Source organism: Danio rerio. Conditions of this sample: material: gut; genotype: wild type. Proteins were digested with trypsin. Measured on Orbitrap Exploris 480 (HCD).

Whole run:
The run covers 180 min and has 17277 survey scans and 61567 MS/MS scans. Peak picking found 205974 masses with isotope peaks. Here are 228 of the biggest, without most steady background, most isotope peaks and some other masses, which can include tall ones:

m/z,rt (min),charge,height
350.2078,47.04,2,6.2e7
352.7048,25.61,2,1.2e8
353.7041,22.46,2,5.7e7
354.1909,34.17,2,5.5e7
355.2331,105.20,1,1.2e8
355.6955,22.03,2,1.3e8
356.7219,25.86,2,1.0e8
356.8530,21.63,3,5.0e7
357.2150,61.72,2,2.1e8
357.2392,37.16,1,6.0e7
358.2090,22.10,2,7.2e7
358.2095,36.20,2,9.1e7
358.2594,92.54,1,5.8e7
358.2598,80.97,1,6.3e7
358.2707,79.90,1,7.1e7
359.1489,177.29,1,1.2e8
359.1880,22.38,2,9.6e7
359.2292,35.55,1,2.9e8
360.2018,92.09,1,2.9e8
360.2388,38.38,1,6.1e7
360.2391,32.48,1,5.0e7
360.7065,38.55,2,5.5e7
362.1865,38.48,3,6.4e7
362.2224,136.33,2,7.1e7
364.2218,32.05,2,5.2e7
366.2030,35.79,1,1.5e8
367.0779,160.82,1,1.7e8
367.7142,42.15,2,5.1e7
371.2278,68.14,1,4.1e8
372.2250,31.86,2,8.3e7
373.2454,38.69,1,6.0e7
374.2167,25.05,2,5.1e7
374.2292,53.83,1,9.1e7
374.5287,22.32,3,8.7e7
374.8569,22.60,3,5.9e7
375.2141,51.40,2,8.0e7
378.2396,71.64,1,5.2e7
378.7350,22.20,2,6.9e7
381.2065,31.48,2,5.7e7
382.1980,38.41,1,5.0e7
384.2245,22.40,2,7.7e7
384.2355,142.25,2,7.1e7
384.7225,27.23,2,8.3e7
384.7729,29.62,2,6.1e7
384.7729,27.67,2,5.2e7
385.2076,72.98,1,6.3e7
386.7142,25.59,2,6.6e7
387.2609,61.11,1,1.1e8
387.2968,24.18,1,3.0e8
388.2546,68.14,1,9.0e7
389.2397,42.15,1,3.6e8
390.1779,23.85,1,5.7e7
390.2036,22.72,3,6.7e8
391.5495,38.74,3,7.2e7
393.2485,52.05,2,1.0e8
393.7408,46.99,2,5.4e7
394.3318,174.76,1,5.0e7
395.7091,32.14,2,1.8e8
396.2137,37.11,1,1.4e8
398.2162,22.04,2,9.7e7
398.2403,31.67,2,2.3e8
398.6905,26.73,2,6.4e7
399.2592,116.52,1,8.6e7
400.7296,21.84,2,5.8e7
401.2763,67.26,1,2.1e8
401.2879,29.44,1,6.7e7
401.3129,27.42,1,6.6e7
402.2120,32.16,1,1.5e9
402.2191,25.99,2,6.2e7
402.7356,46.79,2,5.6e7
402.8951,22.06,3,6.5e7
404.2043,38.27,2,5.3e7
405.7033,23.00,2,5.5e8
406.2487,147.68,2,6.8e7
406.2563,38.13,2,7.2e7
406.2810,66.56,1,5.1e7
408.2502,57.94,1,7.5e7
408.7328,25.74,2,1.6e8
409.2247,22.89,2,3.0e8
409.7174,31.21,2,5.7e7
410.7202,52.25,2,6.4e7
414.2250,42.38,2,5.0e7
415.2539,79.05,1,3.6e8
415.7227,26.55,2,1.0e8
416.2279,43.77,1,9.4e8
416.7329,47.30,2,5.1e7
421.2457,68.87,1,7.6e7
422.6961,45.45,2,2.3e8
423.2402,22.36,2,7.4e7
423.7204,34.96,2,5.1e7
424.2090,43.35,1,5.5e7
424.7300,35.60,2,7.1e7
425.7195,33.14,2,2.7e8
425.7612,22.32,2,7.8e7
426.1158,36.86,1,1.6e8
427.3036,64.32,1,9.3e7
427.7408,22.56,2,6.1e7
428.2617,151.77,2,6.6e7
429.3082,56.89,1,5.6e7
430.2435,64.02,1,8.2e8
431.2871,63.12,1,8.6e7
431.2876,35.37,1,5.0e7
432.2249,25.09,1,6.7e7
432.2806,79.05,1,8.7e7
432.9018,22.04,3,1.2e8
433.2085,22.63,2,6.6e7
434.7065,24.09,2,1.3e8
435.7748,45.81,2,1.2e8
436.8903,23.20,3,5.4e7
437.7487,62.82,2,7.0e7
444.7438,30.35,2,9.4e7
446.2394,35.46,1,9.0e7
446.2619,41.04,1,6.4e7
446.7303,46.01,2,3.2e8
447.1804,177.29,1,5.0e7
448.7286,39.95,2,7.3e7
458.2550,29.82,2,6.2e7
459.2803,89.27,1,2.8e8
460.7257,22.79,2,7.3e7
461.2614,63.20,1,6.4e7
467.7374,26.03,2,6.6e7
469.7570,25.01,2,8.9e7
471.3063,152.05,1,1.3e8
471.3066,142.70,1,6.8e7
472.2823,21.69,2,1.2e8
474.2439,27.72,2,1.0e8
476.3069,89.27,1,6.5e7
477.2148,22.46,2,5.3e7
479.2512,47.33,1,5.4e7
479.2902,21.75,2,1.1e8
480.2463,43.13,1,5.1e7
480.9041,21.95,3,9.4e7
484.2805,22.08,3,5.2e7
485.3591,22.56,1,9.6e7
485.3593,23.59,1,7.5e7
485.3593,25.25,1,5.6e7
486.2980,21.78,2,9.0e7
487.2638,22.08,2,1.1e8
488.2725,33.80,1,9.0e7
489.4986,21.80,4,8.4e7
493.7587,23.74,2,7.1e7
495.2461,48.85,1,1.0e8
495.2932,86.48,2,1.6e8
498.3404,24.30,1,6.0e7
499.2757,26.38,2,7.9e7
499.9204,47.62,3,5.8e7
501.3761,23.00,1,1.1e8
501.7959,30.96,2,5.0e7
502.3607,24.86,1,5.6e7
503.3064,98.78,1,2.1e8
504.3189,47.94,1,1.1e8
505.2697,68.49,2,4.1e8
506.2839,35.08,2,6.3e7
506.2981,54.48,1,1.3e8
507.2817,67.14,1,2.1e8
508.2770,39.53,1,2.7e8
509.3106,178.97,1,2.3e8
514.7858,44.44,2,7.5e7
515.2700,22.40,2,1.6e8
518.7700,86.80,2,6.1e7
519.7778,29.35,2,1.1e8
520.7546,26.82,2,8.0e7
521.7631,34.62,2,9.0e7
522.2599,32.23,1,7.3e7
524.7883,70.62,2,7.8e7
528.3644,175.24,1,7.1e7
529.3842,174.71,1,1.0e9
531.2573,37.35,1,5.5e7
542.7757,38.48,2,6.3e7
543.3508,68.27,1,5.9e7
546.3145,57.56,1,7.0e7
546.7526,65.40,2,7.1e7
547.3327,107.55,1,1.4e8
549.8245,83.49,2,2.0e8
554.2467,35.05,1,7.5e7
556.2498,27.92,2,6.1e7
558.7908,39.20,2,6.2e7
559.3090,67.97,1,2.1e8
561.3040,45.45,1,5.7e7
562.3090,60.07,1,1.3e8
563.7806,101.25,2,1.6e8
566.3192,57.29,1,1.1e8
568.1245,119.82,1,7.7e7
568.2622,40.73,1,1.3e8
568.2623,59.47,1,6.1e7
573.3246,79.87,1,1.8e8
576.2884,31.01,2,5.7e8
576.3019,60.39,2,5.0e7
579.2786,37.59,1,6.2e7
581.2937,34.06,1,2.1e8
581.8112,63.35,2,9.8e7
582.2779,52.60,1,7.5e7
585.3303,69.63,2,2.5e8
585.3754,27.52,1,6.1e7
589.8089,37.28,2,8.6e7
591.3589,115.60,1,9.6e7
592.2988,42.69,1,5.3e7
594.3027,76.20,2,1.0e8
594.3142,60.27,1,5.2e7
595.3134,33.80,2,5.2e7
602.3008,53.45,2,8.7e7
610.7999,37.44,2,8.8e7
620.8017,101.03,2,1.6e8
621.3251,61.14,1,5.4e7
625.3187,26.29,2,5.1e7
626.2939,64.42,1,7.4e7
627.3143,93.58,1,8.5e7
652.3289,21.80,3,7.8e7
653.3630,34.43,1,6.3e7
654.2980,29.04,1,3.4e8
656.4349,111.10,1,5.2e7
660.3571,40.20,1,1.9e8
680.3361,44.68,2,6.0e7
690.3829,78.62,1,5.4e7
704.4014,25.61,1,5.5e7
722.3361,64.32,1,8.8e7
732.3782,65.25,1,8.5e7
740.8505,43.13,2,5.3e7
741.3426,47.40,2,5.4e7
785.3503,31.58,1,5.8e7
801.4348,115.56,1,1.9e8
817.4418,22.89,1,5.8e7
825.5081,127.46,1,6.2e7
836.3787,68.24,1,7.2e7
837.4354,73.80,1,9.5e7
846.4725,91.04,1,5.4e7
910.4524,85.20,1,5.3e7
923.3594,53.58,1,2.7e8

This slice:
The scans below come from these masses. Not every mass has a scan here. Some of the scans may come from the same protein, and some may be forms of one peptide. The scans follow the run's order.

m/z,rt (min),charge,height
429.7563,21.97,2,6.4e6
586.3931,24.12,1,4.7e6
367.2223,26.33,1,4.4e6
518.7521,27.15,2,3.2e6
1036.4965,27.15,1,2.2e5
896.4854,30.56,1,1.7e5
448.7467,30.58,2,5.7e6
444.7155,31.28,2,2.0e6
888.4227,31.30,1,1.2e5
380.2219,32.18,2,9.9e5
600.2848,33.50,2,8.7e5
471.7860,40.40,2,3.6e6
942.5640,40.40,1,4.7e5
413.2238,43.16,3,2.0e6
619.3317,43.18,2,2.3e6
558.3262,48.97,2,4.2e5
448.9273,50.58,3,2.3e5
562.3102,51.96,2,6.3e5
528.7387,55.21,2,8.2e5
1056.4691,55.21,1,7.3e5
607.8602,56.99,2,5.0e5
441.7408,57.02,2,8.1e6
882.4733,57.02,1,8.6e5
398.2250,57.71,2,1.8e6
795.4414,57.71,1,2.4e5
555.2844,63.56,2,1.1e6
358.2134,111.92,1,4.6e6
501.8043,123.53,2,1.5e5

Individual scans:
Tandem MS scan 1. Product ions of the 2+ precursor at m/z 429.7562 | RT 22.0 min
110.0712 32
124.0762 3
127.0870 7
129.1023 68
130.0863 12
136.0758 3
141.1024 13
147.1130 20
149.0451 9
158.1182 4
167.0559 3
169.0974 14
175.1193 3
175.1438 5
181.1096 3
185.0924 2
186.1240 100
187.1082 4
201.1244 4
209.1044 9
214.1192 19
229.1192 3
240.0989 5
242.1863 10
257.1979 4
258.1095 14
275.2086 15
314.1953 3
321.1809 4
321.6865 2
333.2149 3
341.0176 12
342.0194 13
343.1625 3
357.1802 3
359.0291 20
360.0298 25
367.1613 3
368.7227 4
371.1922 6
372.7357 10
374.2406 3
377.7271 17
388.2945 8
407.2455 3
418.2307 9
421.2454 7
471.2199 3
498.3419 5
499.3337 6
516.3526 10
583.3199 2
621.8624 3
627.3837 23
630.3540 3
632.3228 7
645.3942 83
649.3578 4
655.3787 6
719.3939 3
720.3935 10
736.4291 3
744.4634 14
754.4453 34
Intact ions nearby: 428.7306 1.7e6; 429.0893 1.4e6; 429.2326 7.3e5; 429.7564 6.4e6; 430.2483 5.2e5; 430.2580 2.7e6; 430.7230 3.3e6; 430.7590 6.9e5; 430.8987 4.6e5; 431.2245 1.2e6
ID: NVEQIKK [confident, 98%]
Fragment assignments:
m/z 129.1023: y1-H2O
m/z 130.0863: y1-NH3
m/z 147.1130: y1
m/z 186.1240: a2
m/z 201.1244: internal VE-CO
m/z 214.1192: b2
m/z 229.1192: internal VE
m/z 240.0989: internal EQ-H2O
m/z 242.1863: internal IK
m/z 257.1979: y2-H2O
m/z 258.1095: internal EQ
m/z 275.2086: y2
m/z 314.1953: y5-H2O^2
m/z 343.1625: b3
m/z 357.1802: internal VEQ
m/z 371.1922: internal EQI
m/z 372.7357: y6^2
m/z 388.2945: y3
m/z 421.2454: prec-NH3^2
m/z 471.2199: b4
m/z 498.3419: y4-H2O
m/z 516.3526: y4
m/z 627.3837: y5-H2O
m/z 645.3942: y5
m/z 744.4634: y6

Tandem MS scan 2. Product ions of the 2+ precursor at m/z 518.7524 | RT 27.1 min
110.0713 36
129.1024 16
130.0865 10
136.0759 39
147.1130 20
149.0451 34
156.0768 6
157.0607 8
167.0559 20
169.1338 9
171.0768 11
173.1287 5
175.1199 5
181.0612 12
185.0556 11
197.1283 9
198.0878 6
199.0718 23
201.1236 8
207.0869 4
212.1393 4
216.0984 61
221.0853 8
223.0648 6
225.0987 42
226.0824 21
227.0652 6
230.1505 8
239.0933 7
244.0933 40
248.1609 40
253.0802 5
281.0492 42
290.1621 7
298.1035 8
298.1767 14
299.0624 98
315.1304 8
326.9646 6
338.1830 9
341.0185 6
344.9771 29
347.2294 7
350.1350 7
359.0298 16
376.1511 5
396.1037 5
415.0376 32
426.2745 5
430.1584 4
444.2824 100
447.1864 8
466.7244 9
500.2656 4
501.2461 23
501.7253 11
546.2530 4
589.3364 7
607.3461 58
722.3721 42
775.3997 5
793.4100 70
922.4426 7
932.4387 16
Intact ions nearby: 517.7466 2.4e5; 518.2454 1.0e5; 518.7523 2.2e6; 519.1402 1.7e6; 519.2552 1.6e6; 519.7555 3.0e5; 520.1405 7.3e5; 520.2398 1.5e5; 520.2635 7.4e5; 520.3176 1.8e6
ID: NEADYPVTK [confident, 99%]
Fragment assignments:
m/z 129.1024: y1-H2O
m/z 130.0865: y1-NH3
m/z 136.0759: immonium Y
m/z 147.1130: y1
m/z 169.1338: internal PV-CO
m/z 173.1287: internal VT-CO
m/z 197.1283: internal PV
m/z 201.1236: internal VT
m/z 216.0984: a2
m/z 226.0824: b2-H2O
m/z 227.0652: b2-NH3
m/z 230.1505: y2-H2O
m/z 244.0933: b2
m/z 248.1609: y2
m/z 298.1035: b3-NH3
m/z 298.1767: internal PVT
m/z 315.1304: b3
m/z 347.2294: y3
m/z 350.1350: internal ADY
m/z 376.1511: internal DYP
m/z 426.2745: y4-H2O
m/z 430.1584: b4
m/z 444.2824: y4
m/z 447.1864: internal ADYP
m/z 589.3364: y5-H2O
m/z 607.3461: y5
m/z 722.3721: y6
m/z 775.3997: y7-H2O
m/z 793.4100: y7

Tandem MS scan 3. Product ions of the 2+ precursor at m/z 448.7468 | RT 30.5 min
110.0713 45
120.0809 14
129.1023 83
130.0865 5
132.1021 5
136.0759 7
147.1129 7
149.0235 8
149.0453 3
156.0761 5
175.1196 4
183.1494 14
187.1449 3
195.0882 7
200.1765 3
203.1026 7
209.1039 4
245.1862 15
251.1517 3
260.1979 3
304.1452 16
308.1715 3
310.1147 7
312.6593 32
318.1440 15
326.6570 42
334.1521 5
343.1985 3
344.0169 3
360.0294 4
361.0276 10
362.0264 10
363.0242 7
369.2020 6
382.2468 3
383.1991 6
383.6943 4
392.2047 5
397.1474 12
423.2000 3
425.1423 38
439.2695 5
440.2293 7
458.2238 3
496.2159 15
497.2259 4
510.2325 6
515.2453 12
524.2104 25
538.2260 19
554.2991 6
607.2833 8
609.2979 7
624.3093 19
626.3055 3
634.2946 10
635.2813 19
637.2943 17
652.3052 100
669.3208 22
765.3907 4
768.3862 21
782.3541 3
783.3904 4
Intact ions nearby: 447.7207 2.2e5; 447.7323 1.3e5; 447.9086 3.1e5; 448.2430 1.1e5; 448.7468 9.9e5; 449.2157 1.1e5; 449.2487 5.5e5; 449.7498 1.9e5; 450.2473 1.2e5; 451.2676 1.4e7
ID: KVDDGHII [confident, 99%]
Fragment assignments:
m/z 110.0713: immonium H
m/z 132.1021: y1
m/z 195.0882: internal GH
m/z 200.1765: a2
m/z 245.1862: y2
m/z 251.1517: internal HI
m/z 308.1715: internal GHI
m/z 310.1147: internal DGH
m/z 318.1440: b6-NH3^2
m/z 326.6570: b6^2
m/z 343.1985: b3
m/z 382.2468: y3
m/z 383.1991: b7^2
m/z 423.2000: internal DGHI
m/z 425.1423: internal DDGH
m/z 439.2695: y4
m/z 440.2293: prec-NH3^2
m/z 458.2238: b4
m/z 515.2453: b5
m/z 554.2991: y5
m/z 624.3093: a6
m/z 634.2946: b6-H2O
m/z 635.2813: b6-NH3
m/z 652.3052: b6
m/z 669.3208: y6
m/z 765.3907: b7
m/z 768.3862: y7

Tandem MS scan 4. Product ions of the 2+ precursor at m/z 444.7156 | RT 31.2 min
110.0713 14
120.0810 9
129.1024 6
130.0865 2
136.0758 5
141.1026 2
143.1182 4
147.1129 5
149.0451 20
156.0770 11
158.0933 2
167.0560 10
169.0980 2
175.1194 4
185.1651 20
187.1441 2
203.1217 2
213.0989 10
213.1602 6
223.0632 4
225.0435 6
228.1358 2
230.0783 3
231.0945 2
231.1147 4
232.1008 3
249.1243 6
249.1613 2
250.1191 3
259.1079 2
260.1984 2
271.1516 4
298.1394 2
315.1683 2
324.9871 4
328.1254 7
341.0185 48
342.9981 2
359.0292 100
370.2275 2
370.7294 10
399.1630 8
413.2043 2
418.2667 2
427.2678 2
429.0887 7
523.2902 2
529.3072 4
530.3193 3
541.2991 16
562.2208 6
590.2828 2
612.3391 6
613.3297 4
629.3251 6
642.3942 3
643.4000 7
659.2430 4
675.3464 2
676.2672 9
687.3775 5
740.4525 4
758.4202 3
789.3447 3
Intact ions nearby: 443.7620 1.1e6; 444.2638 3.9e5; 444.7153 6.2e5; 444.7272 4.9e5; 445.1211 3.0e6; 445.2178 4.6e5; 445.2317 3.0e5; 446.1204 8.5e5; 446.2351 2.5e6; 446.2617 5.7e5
ID: VLNYADGH [confident, 99%]
Fragment assignments:
m/z 110.0713: immonium H
m/z 136.0758: immonium Y
m/z 156.0770: y1
m/z 185.1651: a2
m/z 213.0989: y2
m/z 213.1602: b2
m/z 328.1254: y3
m/z 399.1630: y4
m/z 562.2208: y5
m/z 659.2430: y6-NH3
m/z 676.2672: y6

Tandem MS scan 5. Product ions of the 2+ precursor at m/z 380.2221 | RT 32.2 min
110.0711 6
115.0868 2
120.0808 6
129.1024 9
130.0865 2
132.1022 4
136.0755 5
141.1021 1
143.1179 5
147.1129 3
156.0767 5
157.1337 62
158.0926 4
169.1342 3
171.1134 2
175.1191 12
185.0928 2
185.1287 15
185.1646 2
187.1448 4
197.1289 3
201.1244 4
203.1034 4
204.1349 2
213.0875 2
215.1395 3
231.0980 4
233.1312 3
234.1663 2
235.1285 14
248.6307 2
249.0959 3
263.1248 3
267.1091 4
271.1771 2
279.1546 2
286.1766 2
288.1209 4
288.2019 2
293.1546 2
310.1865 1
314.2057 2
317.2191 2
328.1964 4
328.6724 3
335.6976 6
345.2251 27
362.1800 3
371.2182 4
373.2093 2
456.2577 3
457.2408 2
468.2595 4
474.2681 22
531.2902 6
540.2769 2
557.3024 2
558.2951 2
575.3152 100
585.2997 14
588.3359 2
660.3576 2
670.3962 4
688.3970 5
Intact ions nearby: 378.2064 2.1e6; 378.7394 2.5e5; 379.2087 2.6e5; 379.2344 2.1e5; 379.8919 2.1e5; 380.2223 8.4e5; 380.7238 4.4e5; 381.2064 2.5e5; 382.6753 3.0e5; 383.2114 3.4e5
ID: ALTEGLR [confident, 99%]
Fragment assignments:
m/z 143.1179: internal GL-CO
m/z 157.1337: a2
m/z 158.0926: y1-NH3
m/z 171.1134: internal GL
m/z 175.1191: y1
m/z 185.1287: b2
m/z 187.1448: internal LT-CO
m/z 197.1289: internal LT-H2O
m/z 203.1034: internal TE-CO
m/z 213.0875: internal TE-H2O
m/z 215.1395: internal LT
m/z 231.0980: internal TE
m/z 271.1771: y2-NH3
m/z 279.1546: y5-H2O^2
m/z 286.1766: b3
m/z 288.1209: internal TEG
m/z 288.2019: y2
m/z 328.1964: y3-NH3
m/z 335.6976: y6-H2O^2
m/z 345.2251: y3
m/z 371.2182: prec-H2O^2
m/z 456.2577: y4-H2O
m/z 457.2408: y4-NH3
m/z 474.2681: y4
m/z 557.3024: y5-H2O
m/z 575.3152: y5
m/z 688.3970: y6

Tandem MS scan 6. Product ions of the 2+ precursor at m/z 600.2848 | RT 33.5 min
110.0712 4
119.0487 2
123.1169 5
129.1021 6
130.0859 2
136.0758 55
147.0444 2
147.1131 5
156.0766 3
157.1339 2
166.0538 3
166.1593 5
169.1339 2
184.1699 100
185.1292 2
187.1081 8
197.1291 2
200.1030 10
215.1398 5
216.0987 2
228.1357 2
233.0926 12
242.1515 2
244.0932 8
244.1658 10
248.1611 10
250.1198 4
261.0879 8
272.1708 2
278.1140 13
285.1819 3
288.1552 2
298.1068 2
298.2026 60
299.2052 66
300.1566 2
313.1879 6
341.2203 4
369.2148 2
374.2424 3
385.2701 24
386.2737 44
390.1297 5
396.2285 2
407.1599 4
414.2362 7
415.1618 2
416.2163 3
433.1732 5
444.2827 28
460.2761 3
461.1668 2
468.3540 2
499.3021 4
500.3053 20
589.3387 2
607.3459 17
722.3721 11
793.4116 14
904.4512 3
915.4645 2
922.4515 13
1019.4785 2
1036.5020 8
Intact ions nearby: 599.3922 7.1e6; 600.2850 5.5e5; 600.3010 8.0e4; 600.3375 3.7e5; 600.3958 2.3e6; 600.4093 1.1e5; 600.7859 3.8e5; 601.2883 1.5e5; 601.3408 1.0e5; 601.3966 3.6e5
Against scan 2, the neutral mass is about 163.06 Da heavier. Shared peaks include scan 2's y1, y2, y4, y5, y6 and y7. Moved by the same mass: that scan's b2 to 407.1599 (b3 here).
ID: YNEADYPVTK [confident, 99%]
Fragment assignments:
m/z 129.1021: y1-H2O
m/z 130.0859: y1-NH3
m/z 136.0758: immonium Y
m/z 147.1131: y1
m/z 248.1611: y2
m/z 250.1198: a2
m/z 261.0879: b2-NH3
m/z 278.1140: b2
m/z 390.1297: b3-NH3
m/z 407.1599: b3
m/z 444.2827: y4
m/z 461.1668: b4-NH3
m/z 589.3387: y5-H2O
m/z 607.3459: y5
m/z 722.3721: y6
m/z 793.4116: y7
m/z 904.4512: y8-H2O
m/z 922.4515: y8
m/z 1019.4785: y9-NH3
m/z 1036.5020: y9

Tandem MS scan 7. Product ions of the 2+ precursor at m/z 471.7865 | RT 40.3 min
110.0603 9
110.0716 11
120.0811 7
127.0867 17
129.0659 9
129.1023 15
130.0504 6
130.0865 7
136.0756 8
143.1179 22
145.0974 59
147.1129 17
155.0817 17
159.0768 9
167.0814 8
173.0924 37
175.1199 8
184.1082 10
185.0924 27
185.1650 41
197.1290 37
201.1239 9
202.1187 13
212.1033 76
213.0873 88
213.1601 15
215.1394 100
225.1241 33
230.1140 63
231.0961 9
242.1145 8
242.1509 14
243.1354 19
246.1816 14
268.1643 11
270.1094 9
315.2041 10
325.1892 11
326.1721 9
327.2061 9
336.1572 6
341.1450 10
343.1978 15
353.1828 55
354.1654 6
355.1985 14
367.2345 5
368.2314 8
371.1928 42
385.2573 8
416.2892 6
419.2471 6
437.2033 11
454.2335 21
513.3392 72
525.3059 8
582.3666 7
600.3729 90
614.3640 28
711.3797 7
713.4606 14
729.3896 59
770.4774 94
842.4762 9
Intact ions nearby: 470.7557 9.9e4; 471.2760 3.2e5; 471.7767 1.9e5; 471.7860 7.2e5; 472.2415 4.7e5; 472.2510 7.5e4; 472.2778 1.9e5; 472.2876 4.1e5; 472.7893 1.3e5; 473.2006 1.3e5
ID: ATGISPGIVK [confident, 99%]
Fragment assignments:
m/z 129.1023: y1-H2O
m/z 130.0865: y1-NH3
m/z 145.0974: a2
m/z 147.1129: y1
m/z 155.0817: b2-H2O
m/z 159.0768: internal TG
m/z 167.0814: internal SP-H2O
m/z 173.0924: b2
m/z 185.0924: internal SP
m/z 185.1650: internal IV-CO
m/z 201.1239: internal IS
m/z 202.1187: a3
m/z 212.1033: b3-H2O
m/z 213.1601: internal IV
m/z 230.1140: b3
m/z 242.1145: internal SPG
m/z 246.1816: y2
m/z 268.1643: internal PGI
m/z 315.2041: a4
m/z 325.1892: b4-H2O
m/z 343.1978: b4
m/z 355.1985: internal GISP
m/z 367.2345: internal PGIV
m/z 416.2892: y4
m/z 513.3392: y5
m/z 582.3666: y6-H2O
m/z 600.3729: y6
m/z 713.4606: y7
m/z 770.4774: y8

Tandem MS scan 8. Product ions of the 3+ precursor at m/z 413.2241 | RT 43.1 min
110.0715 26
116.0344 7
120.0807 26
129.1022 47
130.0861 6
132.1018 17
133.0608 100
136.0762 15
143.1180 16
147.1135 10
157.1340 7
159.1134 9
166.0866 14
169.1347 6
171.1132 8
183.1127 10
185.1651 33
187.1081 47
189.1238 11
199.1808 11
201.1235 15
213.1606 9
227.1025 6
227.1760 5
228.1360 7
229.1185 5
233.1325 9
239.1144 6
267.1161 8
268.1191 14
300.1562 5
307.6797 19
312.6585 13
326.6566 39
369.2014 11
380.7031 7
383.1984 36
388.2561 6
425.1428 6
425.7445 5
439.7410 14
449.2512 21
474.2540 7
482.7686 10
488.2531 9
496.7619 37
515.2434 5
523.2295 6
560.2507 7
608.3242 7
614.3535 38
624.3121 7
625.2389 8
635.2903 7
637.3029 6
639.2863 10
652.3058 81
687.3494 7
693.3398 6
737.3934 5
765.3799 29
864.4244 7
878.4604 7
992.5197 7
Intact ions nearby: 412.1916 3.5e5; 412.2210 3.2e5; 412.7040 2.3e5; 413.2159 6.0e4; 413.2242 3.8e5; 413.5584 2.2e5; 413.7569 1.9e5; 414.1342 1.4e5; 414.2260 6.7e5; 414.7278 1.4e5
Relative to scan 3, the neutral mass is about 341.17 Da heavier. Shared peaks include scan 3's b5, b6, b6^2 and b7^2.
ID: KVDDGHIININ [confident, 99%]
Fragment assignments:
m/z 110.0715: immonium H
m/z 116.0344: y1-NH3
m/z 133.0608: y1
m/z 199.1808: internal II-CO
m/z 227.1760: internal II
m/z 228.1360: y2-H2O
m/z 229.1185: y2-NH3
m/z 326.6566: b6^2
m/z 383.1984: b7^2
m/z 425.1428: internal DDGH
m/z 439.7410: b8^2
m/z 488.2531: b9-NH3^2
m/z 496.7619: b9^2
m/z 515.2434: b5
m/z 624.3121: a6
m/z 652.3058: b6
m/z 992.5197: b9

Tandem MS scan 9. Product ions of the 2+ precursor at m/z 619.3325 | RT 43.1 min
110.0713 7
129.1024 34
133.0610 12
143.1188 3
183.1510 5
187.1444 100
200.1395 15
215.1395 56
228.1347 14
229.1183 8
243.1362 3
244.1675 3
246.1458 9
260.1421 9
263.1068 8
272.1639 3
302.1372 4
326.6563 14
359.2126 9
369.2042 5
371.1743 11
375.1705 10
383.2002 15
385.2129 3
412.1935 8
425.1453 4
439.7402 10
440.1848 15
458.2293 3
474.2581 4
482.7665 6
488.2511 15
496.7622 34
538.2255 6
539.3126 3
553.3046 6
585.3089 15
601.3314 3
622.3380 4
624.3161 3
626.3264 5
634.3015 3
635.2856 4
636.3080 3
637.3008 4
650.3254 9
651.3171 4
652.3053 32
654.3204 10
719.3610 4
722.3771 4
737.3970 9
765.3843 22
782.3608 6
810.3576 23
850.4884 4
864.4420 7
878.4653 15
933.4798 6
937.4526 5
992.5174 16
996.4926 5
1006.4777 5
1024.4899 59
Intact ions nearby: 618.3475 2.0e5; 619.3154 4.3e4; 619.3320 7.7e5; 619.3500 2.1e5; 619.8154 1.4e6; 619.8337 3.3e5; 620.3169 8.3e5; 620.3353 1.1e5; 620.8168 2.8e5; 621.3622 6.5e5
Same neutral mass as scan 8, at another charge and at about the same time. Recurring here: scan 8's b6, b6^2, b7^2, b8^2, b9, b9^2 and y1.
ID: KVDDGHIININ [confident, 99%]
Fragment assignments:
m/z 110.0713: immonium H
m/z 133.0610: y1
m/z 228.1347: y2-H2O
m/z 229.1183: y2-NH3
m/z 246.1458: y2
m/z 326.6563: b6^2
m/z 383.2002: b7^2
m/z 425.1453: internal DDGH
m/z 439.7402: b8^2
m/z 458.2293: b4
m/z 488.2511: b9-NH3^2
m/z 496.7622: b9^2
m/z 553.3046: b10^2
m/z 634.3015: b6-H2O
m/z 635.2856: b6-NH3
m/z 652.3053: b6
m/z 737.3970: a7
m/z 765.3843: b7
m/z 992.5174: b9

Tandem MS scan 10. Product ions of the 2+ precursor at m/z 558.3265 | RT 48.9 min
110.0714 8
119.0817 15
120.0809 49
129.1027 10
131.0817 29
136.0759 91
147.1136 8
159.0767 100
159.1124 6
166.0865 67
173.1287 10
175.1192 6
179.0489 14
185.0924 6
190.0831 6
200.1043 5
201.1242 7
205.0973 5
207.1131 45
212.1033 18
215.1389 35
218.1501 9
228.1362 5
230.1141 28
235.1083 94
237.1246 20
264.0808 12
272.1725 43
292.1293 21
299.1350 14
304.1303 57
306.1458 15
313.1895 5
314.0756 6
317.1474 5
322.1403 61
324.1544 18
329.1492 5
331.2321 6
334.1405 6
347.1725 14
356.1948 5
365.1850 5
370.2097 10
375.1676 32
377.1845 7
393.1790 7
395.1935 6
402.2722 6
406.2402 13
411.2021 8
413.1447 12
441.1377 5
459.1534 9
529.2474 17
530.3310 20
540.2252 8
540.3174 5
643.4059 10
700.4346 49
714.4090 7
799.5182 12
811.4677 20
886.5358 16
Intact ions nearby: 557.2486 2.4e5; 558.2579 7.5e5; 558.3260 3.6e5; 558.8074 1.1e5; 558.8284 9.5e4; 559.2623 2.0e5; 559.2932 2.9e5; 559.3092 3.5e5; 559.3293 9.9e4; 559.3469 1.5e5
ID: TGASVGIGAAIAK [confident, 99%]
Fragment assignments:
m/z 129.1027: y1-H2O
m/z 131.0817: a2
m/z 147.1136: y1
m/z 159.0767: b2
m/z 200.1043: internal GAA
m/z 201.1242: y2-NH3
m/z 212.1033: b3-H2O
m/z 218.1501: y2
m/z 228.1362: internal GIG
m/z 230.1141: b3
m/z 299.1350: b4-H2O
m/z 313.1895: internal IGAA
m/z 317.1474: b4
m/z 331.2321: y3
m/z 402.2722: y4
m/z 530.3310: y6
m/z 643.4059: y7
m/z 700.4346: y8
m/z 799.5182: y9
m/z 886.5358: y10

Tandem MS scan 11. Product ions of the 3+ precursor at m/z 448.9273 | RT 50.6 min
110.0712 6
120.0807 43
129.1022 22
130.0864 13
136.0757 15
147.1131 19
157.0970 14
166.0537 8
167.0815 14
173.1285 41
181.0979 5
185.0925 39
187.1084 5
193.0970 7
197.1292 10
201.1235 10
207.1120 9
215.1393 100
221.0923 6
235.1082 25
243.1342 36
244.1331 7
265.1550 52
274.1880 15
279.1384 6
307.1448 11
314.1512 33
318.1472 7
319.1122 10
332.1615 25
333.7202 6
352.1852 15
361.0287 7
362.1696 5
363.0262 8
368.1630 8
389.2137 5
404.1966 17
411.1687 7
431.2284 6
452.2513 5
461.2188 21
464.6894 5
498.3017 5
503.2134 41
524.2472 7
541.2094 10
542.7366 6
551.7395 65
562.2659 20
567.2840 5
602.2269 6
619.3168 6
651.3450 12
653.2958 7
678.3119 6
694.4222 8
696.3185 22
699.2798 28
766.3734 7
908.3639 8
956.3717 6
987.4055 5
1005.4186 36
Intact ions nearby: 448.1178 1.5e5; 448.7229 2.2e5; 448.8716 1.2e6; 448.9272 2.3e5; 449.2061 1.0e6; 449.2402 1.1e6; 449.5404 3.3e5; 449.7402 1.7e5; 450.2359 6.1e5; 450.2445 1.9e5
ID: VLREPVYVDVR [probable, 90%]
Fragment assignments:
m/z 136.0757: immonium Y
m/z 274.1880: y2
m/z 389.2137: y3
m/z 498.3017: b4
m/z 651.3450: y5
m/z 694.4222: b6

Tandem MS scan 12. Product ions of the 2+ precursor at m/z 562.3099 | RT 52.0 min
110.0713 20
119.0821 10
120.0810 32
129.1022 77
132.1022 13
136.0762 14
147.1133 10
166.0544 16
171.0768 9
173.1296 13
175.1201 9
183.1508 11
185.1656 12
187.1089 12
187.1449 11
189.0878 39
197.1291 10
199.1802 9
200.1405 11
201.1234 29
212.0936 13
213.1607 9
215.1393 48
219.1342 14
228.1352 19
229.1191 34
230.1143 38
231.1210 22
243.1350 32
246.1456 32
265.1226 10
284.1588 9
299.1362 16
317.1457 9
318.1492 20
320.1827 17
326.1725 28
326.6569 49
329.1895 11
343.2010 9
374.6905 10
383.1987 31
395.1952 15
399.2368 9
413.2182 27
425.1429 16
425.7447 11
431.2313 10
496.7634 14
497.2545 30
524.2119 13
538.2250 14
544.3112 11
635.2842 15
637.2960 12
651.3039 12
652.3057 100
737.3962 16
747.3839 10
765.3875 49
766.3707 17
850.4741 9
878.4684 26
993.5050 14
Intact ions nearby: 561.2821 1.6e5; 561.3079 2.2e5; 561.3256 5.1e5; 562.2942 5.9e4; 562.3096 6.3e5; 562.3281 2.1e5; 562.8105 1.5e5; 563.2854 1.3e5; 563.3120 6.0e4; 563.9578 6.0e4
Compared with scan 9, this peptide measures about 114.05 Da lighter. Shared peaks include scan 9's b6, b6^2, b7, b7^2 and b9^2. Moved by the same mass: scan 9's b9 to 878.4684 (b8 here), y2 to 132.1022 (y1 here).
ID: KVDDGHIINI [confident, 99%]
Fragment assignments:
m/z 110.0713: immonium H
m/z 132.1022: y1
m/z 228.1352: y2-H2O
m/z 229.1191: y2-NH3
m/z 246.1456: y2
m/z 326.1725: b3-NH3
m/z 326.6569: b6^2
m/z 343.2010: b3
m/z 383.1987: b7^2
m/z 425.1429: internal DDGH
m/z 431.2313: b8-NH3^2
m/z 496.7634: b9^2
m/z 635.2842: b6-NH3
m/z 652.3057: b6
m/z 737.3962: a7
m/z 747.3839: b7-H2O
m/z 765.3875: b7
m/z 850.4741: a8
m/z 878.4684: b8

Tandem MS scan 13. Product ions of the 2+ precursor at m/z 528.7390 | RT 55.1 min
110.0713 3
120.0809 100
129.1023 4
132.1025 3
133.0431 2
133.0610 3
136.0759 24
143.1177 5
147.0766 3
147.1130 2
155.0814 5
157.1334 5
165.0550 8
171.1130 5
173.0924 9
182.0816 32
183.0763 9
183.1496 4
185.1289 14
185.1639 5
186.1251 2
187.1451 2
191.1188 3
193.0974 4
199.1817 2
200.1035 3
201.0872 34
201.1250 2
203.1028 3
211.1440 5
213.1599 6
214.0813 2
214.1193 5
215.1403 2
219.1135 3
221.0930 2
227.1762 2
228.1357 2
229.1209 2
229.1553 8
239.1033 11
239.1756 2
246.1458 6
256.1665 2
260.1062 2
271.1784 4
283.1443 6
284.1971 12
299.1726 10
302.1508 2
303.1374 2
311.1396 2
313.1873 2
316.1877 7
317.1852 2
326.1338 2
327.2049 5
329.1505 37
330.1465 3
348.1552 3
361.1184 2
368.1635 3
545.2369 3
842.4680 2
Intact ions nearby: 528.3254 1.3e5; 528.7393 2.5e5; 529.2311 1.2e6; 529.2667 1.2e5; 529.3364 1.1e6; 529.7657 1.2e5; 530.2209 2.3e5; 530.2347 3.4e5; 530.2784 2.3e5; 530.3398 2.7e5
ID: LAAEC[+57.0215]VSSGY [confident, 99%]
Fragment assignments:
m/z 133.0431: immonium C(cam)
m/z 136.0759: immonium Y
m/z 157.1334: a2
m/z 182.0816: y1
m/z 185.1289: b2
m/z 221.0930: y2-H2O
m/z 239.1033: y2
m/z 256.1665: b3
m/z 326.1338: y3
m/z 361.1184: internal AEC[+57.0215]
m/z 545.2369: b5

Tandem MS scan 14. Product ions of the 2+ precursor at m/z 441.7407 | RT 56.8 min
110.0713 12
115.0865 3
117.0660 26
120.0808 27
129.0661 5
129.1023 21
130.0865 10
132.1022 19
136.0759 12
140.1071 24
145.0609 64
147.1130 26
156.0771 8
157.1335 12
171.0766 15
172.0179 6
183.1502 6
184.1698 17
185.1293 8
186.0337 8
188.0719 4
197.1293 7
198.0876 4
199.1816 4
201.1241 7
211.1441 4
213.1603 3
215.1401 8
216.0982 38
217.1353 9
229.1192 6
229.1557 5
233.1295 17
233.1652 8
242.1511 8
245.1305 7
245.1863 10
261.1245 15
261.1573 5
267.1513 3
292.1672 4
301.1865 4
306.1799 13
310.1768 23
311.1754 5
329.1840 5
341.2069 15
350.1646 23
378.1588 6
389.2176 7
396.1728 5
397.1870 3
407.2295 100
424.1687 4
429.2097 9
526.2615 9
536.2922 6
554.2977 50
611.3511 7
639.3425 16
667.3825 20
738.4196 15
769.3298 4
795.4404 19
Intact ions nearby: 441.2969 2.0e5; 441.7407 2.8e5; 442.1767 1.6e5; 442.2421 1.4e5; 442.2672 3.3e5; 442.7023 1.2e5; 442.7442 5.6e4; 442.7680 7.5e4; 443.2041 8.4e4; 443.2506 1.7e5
ID: SGALFPYK [confident, 99%]
Fragment assignments:
m/z 117.0660: a2
m/z 120.0808: immonium F
m/z 129.0661: internal GA
m/z 129.1023: y1-H2O
m/z 130.0865: y1-NH3
m/z 136.0759: immonium Y
m/z 145.0609: b2
m/z 147.1130: y1
m/z 157.1335: internal AL-CO
m/z 185.1293: internal AL
m/z 198.0876: b3-H2O
m/z 216.0982: b3
m/z 217.1353: internal FP-CO
m/z 233.1295: internal PY-CO
m/z 242.1511: internal GAL
m/z 245.1305: internal FP
m/z 261.1245: internal PY
m/z 292.1672: y2-H2O
m/z 301.1865: a4
m/z 310.1768: y2
m/z 311.1754: b4-H2O
m/z 329.1840: b4
m/z 389.2176: y3-H2O
m/z 407.2295: y3
m/z 554.2977: y4
m/z 667.3825: y5
m/z 738.4196: y6
m/z 795.4404: y7

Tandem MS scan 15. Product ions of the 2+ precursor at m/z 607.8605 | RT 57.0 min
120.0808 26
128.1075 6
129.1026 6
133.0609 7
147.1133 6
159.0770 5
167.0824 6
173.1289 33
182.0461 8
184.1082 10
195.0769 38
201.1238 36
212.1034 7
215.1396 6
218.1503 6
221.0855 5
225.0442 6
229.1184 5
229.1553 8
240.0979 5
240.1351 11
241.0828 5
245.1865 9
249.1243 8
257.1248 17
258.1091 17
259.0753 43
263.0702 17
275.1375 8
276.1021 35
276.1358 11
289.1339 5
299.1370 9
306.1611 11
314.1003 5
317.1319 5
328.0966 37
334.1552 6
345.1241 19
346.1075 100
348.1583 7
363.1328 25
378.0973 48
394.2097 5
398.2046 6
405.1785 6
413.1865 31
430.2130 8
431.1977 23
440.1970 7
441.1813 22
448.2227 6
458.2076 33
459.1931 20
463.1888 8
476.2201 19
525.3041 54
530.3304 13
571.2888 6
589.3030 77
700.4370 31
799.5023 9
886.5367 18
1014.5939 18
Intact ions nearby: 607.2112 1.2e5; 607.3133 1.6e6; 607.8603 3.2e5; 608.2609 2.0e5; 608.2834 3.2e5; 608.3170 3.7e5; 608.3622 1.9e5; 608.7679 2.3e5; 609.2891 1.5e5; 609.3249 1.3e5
Relative to scan 10, this peptide measures about 99.07 Da heavier. The peaks in common include scan 10's y1, y2, y6, y8, y9 and y10.
ID: VTGASVGIGAAIAK [confident, 99%]
Fragment assignments:
m/z 129.1026: y1-H2O
m/z 147.1133: y1
m/z 173.1289: a2
m/z 201.1238: b2
m/z 218.1503: y2
m/z 240.1351: b3-H2O
m/z 398.2046: b5-H2O
m/z 530.3304: y6
m/z 700.4370: y8
m/z 799.5023: y9
m/z 886.5367: y10
m/z 1014.5939: y12

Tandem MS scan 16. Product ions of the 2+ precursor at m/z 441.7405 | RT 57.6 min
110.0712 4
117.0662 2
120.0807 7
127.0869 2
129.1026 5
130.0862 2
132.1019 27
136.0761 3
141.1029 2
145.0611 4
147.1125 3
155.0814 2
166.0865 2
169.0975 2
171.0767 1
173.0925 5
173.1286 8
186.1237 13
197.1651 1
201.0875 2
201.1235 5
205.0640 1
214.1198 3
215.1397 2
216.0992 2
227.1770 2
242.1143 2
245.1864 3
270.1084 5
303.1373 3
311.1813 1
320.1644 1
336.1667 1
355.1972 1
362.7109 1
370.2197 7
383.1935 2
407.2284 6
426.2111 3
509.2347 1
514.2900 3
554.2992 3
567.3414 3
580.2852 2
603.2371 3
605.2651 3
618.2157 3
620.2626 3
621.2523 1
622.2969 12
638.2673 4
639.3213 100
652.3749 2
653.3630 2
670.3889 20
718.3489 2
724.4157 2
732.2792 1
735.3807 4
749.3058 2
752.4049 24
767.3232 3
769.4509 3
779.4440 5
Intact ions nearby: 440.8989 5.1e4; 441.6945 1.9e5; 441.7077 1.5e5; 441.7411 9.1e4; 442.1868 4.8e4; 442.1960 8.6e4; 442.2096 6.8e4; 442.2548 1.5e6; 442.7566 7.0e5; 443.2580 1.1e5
Same precursor as scan 14. The peaks in common include that scan's b2, b3, y1, y3 and y4.
ID: SGALFPYK [possible, 60%]
Fragment assignments:
m/z 117.0662: a2
m/z 120.0807: immonium F
m/z 129.1026: y1-H2O
m/z 130.0862: y1-NH3
m/z 136.0761: immonium Y
m/z 145.0611: b2
m/z 147.1125: y1
m/z 216.0992: b3
m/z 407.2284: y3
m/z 554.2992: y4
m/z 718.3489: b7-H2O

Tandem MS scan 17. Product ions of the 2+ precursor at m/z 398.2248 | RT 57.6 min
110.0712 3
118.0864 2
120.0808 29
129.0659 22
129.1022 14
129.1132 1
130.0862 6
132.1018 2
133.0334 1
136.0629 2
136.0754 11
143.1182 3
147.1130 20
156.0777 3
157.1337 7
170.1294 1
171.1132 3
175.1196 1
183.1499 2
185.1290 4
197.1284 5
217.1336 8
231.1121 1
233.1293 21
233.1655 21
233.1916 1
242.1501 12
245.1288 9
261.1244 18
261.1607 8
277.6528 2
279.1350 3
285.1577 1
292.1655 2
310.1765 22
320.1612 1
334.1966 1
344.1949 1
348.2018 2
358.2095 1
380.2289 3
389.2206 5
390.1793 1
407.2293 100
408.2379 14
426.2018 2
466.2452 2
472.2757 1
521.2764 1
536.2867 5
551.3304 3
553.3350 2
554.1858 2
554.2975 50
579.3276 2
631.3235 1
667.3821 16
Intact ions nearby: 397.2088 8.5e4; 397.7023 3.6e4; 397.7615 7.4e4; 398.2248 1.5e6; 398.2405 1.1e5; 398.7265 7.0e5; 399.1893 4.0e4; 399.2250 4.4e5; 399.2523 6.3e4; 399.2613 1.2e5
Compared with scan 14, the neutral mass is about 87.03 Da lighter. Shared peaks include that scan's y1, y2, y3, y4 and y5. Shifted by that mass: that scan's b3 to 129.0659 (b2 here), b4 to 242.1501 (b3 here).
ID: GALFPYK [confident, 98%]
Fragment assignments:
m/z 120.0808: immonium F
m/z 129.0659: b2
m/z 129.1022: y1-H2O
m/z 130.0862: y1-NH3
m/z 136.0754: immonium Y
m/z 147.1130: y1
m/z 157.1337: internal AL-CO
m/z 185.1290: internal AL
m/z 217.1336: internal FP-CO
m/z 233.1293: internal PY-CO
m/z 233.1655: internal LF-CO
m/z 242.1501: b3
m/z 245.1288: internal FP
m/z 261.1244: internal PY
m/z 261.1607: internal LF
m/z 277.6528: y4^2
m/z 292.1655: y2-H2O
m/z 310.1765: y2
m/z 334.1966: y5^2
m/z 389.2206: b4
m/z 407.2293: y3
m/z 521.2764: internal LFPY
m/z 536.2867: y4-H2O
m/z 554.2975: y4
m/z 631.3235: b6-H2O
m/z 667.3821: y5

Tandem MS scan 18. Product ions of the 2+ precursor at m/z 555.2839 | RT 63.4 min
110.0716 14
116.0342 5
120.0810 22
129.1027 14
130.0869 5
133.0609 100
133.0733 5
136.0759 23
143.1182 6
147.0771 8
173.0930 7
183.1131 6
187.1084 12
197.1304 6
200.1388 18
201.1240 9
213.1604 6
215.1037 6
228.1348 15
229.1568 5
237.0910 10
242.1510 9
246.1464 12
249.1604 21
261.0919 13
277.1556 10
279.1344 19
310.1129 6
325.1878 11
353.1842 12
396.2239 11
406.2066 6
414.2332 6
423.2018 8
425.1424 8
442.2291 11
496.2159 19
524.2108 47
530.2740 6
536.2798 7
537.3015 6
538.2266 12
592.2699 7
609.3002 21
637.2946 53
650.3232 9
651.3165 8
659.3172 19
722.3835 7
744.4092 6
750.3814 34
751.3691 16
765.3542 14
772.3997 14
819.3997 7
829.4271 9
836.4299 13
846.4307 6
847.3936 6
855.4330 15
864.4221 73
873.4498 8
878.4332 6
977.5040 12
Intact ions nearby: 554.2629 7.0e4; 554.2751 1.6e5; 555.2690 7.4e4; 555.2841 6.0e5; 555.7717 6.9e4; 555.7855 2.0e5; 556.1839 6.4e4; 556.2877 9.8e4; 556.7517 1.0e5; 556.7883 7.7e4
Against scan 9, the neutral mass is about 128.10 Da lighter. The peaks in common include that scan's y1 and y2. Moved by the same mass: scan 9's b6 to 524.2108 (b5 here), b7 to 637.2946 (b6 here), b9 to 864.4221 (b8 here).
ID: VDDGHIININ [confident, 99%]
Fragment assignments:
m/z 110.0716: immonium H
m/z 116.0342: y1-NH3
m/z 133.0609: y1
m/z 187.1084: a2
m/z 215.1037: b2
m/z 228.1348: y2-H2O
m/z 246.1464: y2
m/z 310.1129: internal DGH
m/z 423.2018: internal DGHI
m/z 425.1424: internal DDGH
m/z 496.2159: a5
m/z 524.2108: b5
m/z 609.3002: a6
m/z 637.2946: b6
m/z 722.3835: a7
m/z 750.3814: b7
m/z 836.4299: a8
m/z 847.3936: b8-NH3
m/z 864.4221: b8
m/z 878.4332: y8-NH3
m/z 977.5040: b9

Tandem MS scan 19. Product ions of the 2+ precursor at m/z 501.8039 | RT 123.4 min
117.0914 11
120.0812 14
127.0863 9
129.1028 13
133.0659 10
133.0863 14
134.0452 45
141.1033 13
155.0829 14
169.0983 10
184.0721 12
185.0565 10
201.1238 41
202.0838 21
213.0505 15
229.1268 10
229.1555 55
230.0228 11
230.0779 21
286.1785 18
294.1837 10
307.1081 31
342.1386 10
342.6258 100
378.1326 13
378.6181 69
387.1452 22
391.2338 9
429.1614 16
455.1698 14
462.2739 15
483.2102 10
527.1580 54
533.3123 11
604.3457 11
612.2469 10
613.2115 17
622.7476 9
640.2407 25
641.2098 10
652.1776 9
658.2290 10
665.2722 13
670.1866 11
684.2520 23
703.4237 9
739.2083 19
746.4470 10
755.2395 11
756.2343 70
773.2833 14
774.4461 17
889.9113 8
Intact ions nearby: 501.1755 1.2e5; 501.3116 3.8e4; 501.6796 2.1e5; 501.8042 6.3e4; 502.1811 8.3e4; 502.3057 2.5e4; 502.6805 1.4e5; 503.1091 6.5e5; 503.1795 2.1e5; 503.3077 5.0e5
ID: APPPVAALGPL [probable, 85%]
Fragment assignments:
m/z 141.1033: a2
m/z 169.0983: b2
m/z 229.1555: y2
m/z 286.1785: y3
m/z 462.2739: b5
m/z 533.3123: b6
m/z 604.3457: b7
m/z 774.4461: b9

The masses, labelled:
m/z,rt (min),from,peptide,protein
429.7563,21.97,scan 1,NVEQIKK,dhrs11b.2
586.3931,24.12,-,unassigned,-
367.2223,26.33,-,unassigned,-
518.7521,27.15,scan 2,NEADYPVTK,zp2.2
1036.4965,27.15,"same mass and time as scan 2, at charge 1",NEADYPVTK,zp2.2
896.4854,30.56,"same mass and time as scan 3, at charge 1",KVDDGHII,dhrs11b.2
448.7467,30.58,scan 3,KVDDGHII,dhrs11b.2
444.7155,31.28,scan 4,VLNYADGH,dhrs11b.2
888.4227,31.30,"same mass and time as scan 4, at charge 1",VLNYADGH,dhrs11b.2
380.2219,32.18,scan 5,ALTEGLR,dhrs11b.2
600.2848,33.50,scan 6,YNEADYPVTK,zp2.2
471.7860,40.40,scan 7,ATGISPGIVK,dhrs11b.2
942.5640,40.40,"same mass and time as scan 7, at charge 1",ATGISPGIVK,dhrs11b.2
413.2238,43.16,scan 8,KVDDGHIININ,dhrs11b.2
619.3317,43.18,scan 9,KVDDGHIININ,dhrs11b.2
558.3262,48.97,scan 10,TGASVGIGAAIAK,dhrs11b.2
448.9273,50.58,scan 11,VLREPVYVDVR,zp2.2
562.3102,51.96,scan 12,KVDDGHIINI,dhrs11b.2
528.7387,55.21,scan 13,LAAEC[+57.0215]VSSGY,dhrs11b.2
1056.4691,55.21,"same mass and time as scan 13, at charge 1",LAAEC[+57.0215]VSSGY,dhrs11b.2
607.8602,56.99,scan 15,VTGASVGIGAAIAK,dhrs11b.2
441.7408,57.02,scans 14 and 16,SGALFPYK,dhrs11b.2
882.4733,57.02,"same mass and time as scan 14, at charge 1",SGALFPYK,dhrs11b.2
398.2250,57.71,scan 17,GALFPYK,dhrs11b.2
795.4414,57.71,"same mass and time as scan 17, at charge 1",GALFPYK,dhrs11b.2
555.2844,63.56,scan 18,VDDGHIININ,dhrs11b.2
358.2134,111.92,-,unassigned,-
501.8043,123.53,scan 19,APPPVAALGPL,zp2.2

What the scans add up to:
- Scans 1, 3, 4, 5, 7, 8, 9, 10, 12, 13, 14, 15, 17 and 18: 13 peptides of Dehydrogenase/reductase SDR family member 11 (dhrs11b.2, F1QDB3). These scans cover residues 11-24, 39-63, 135-145, 152-159, 170-176 and 188-197 of its 255 residues. Scan 16 may belong here too.
- Scans 2, 6, 11 and 19: 4 peptides of Zona pellucida sperm-binding protein 4 (zp2.2, Q98SS0). These scans cover residues 240-250 and 277-297 of its 430 residues.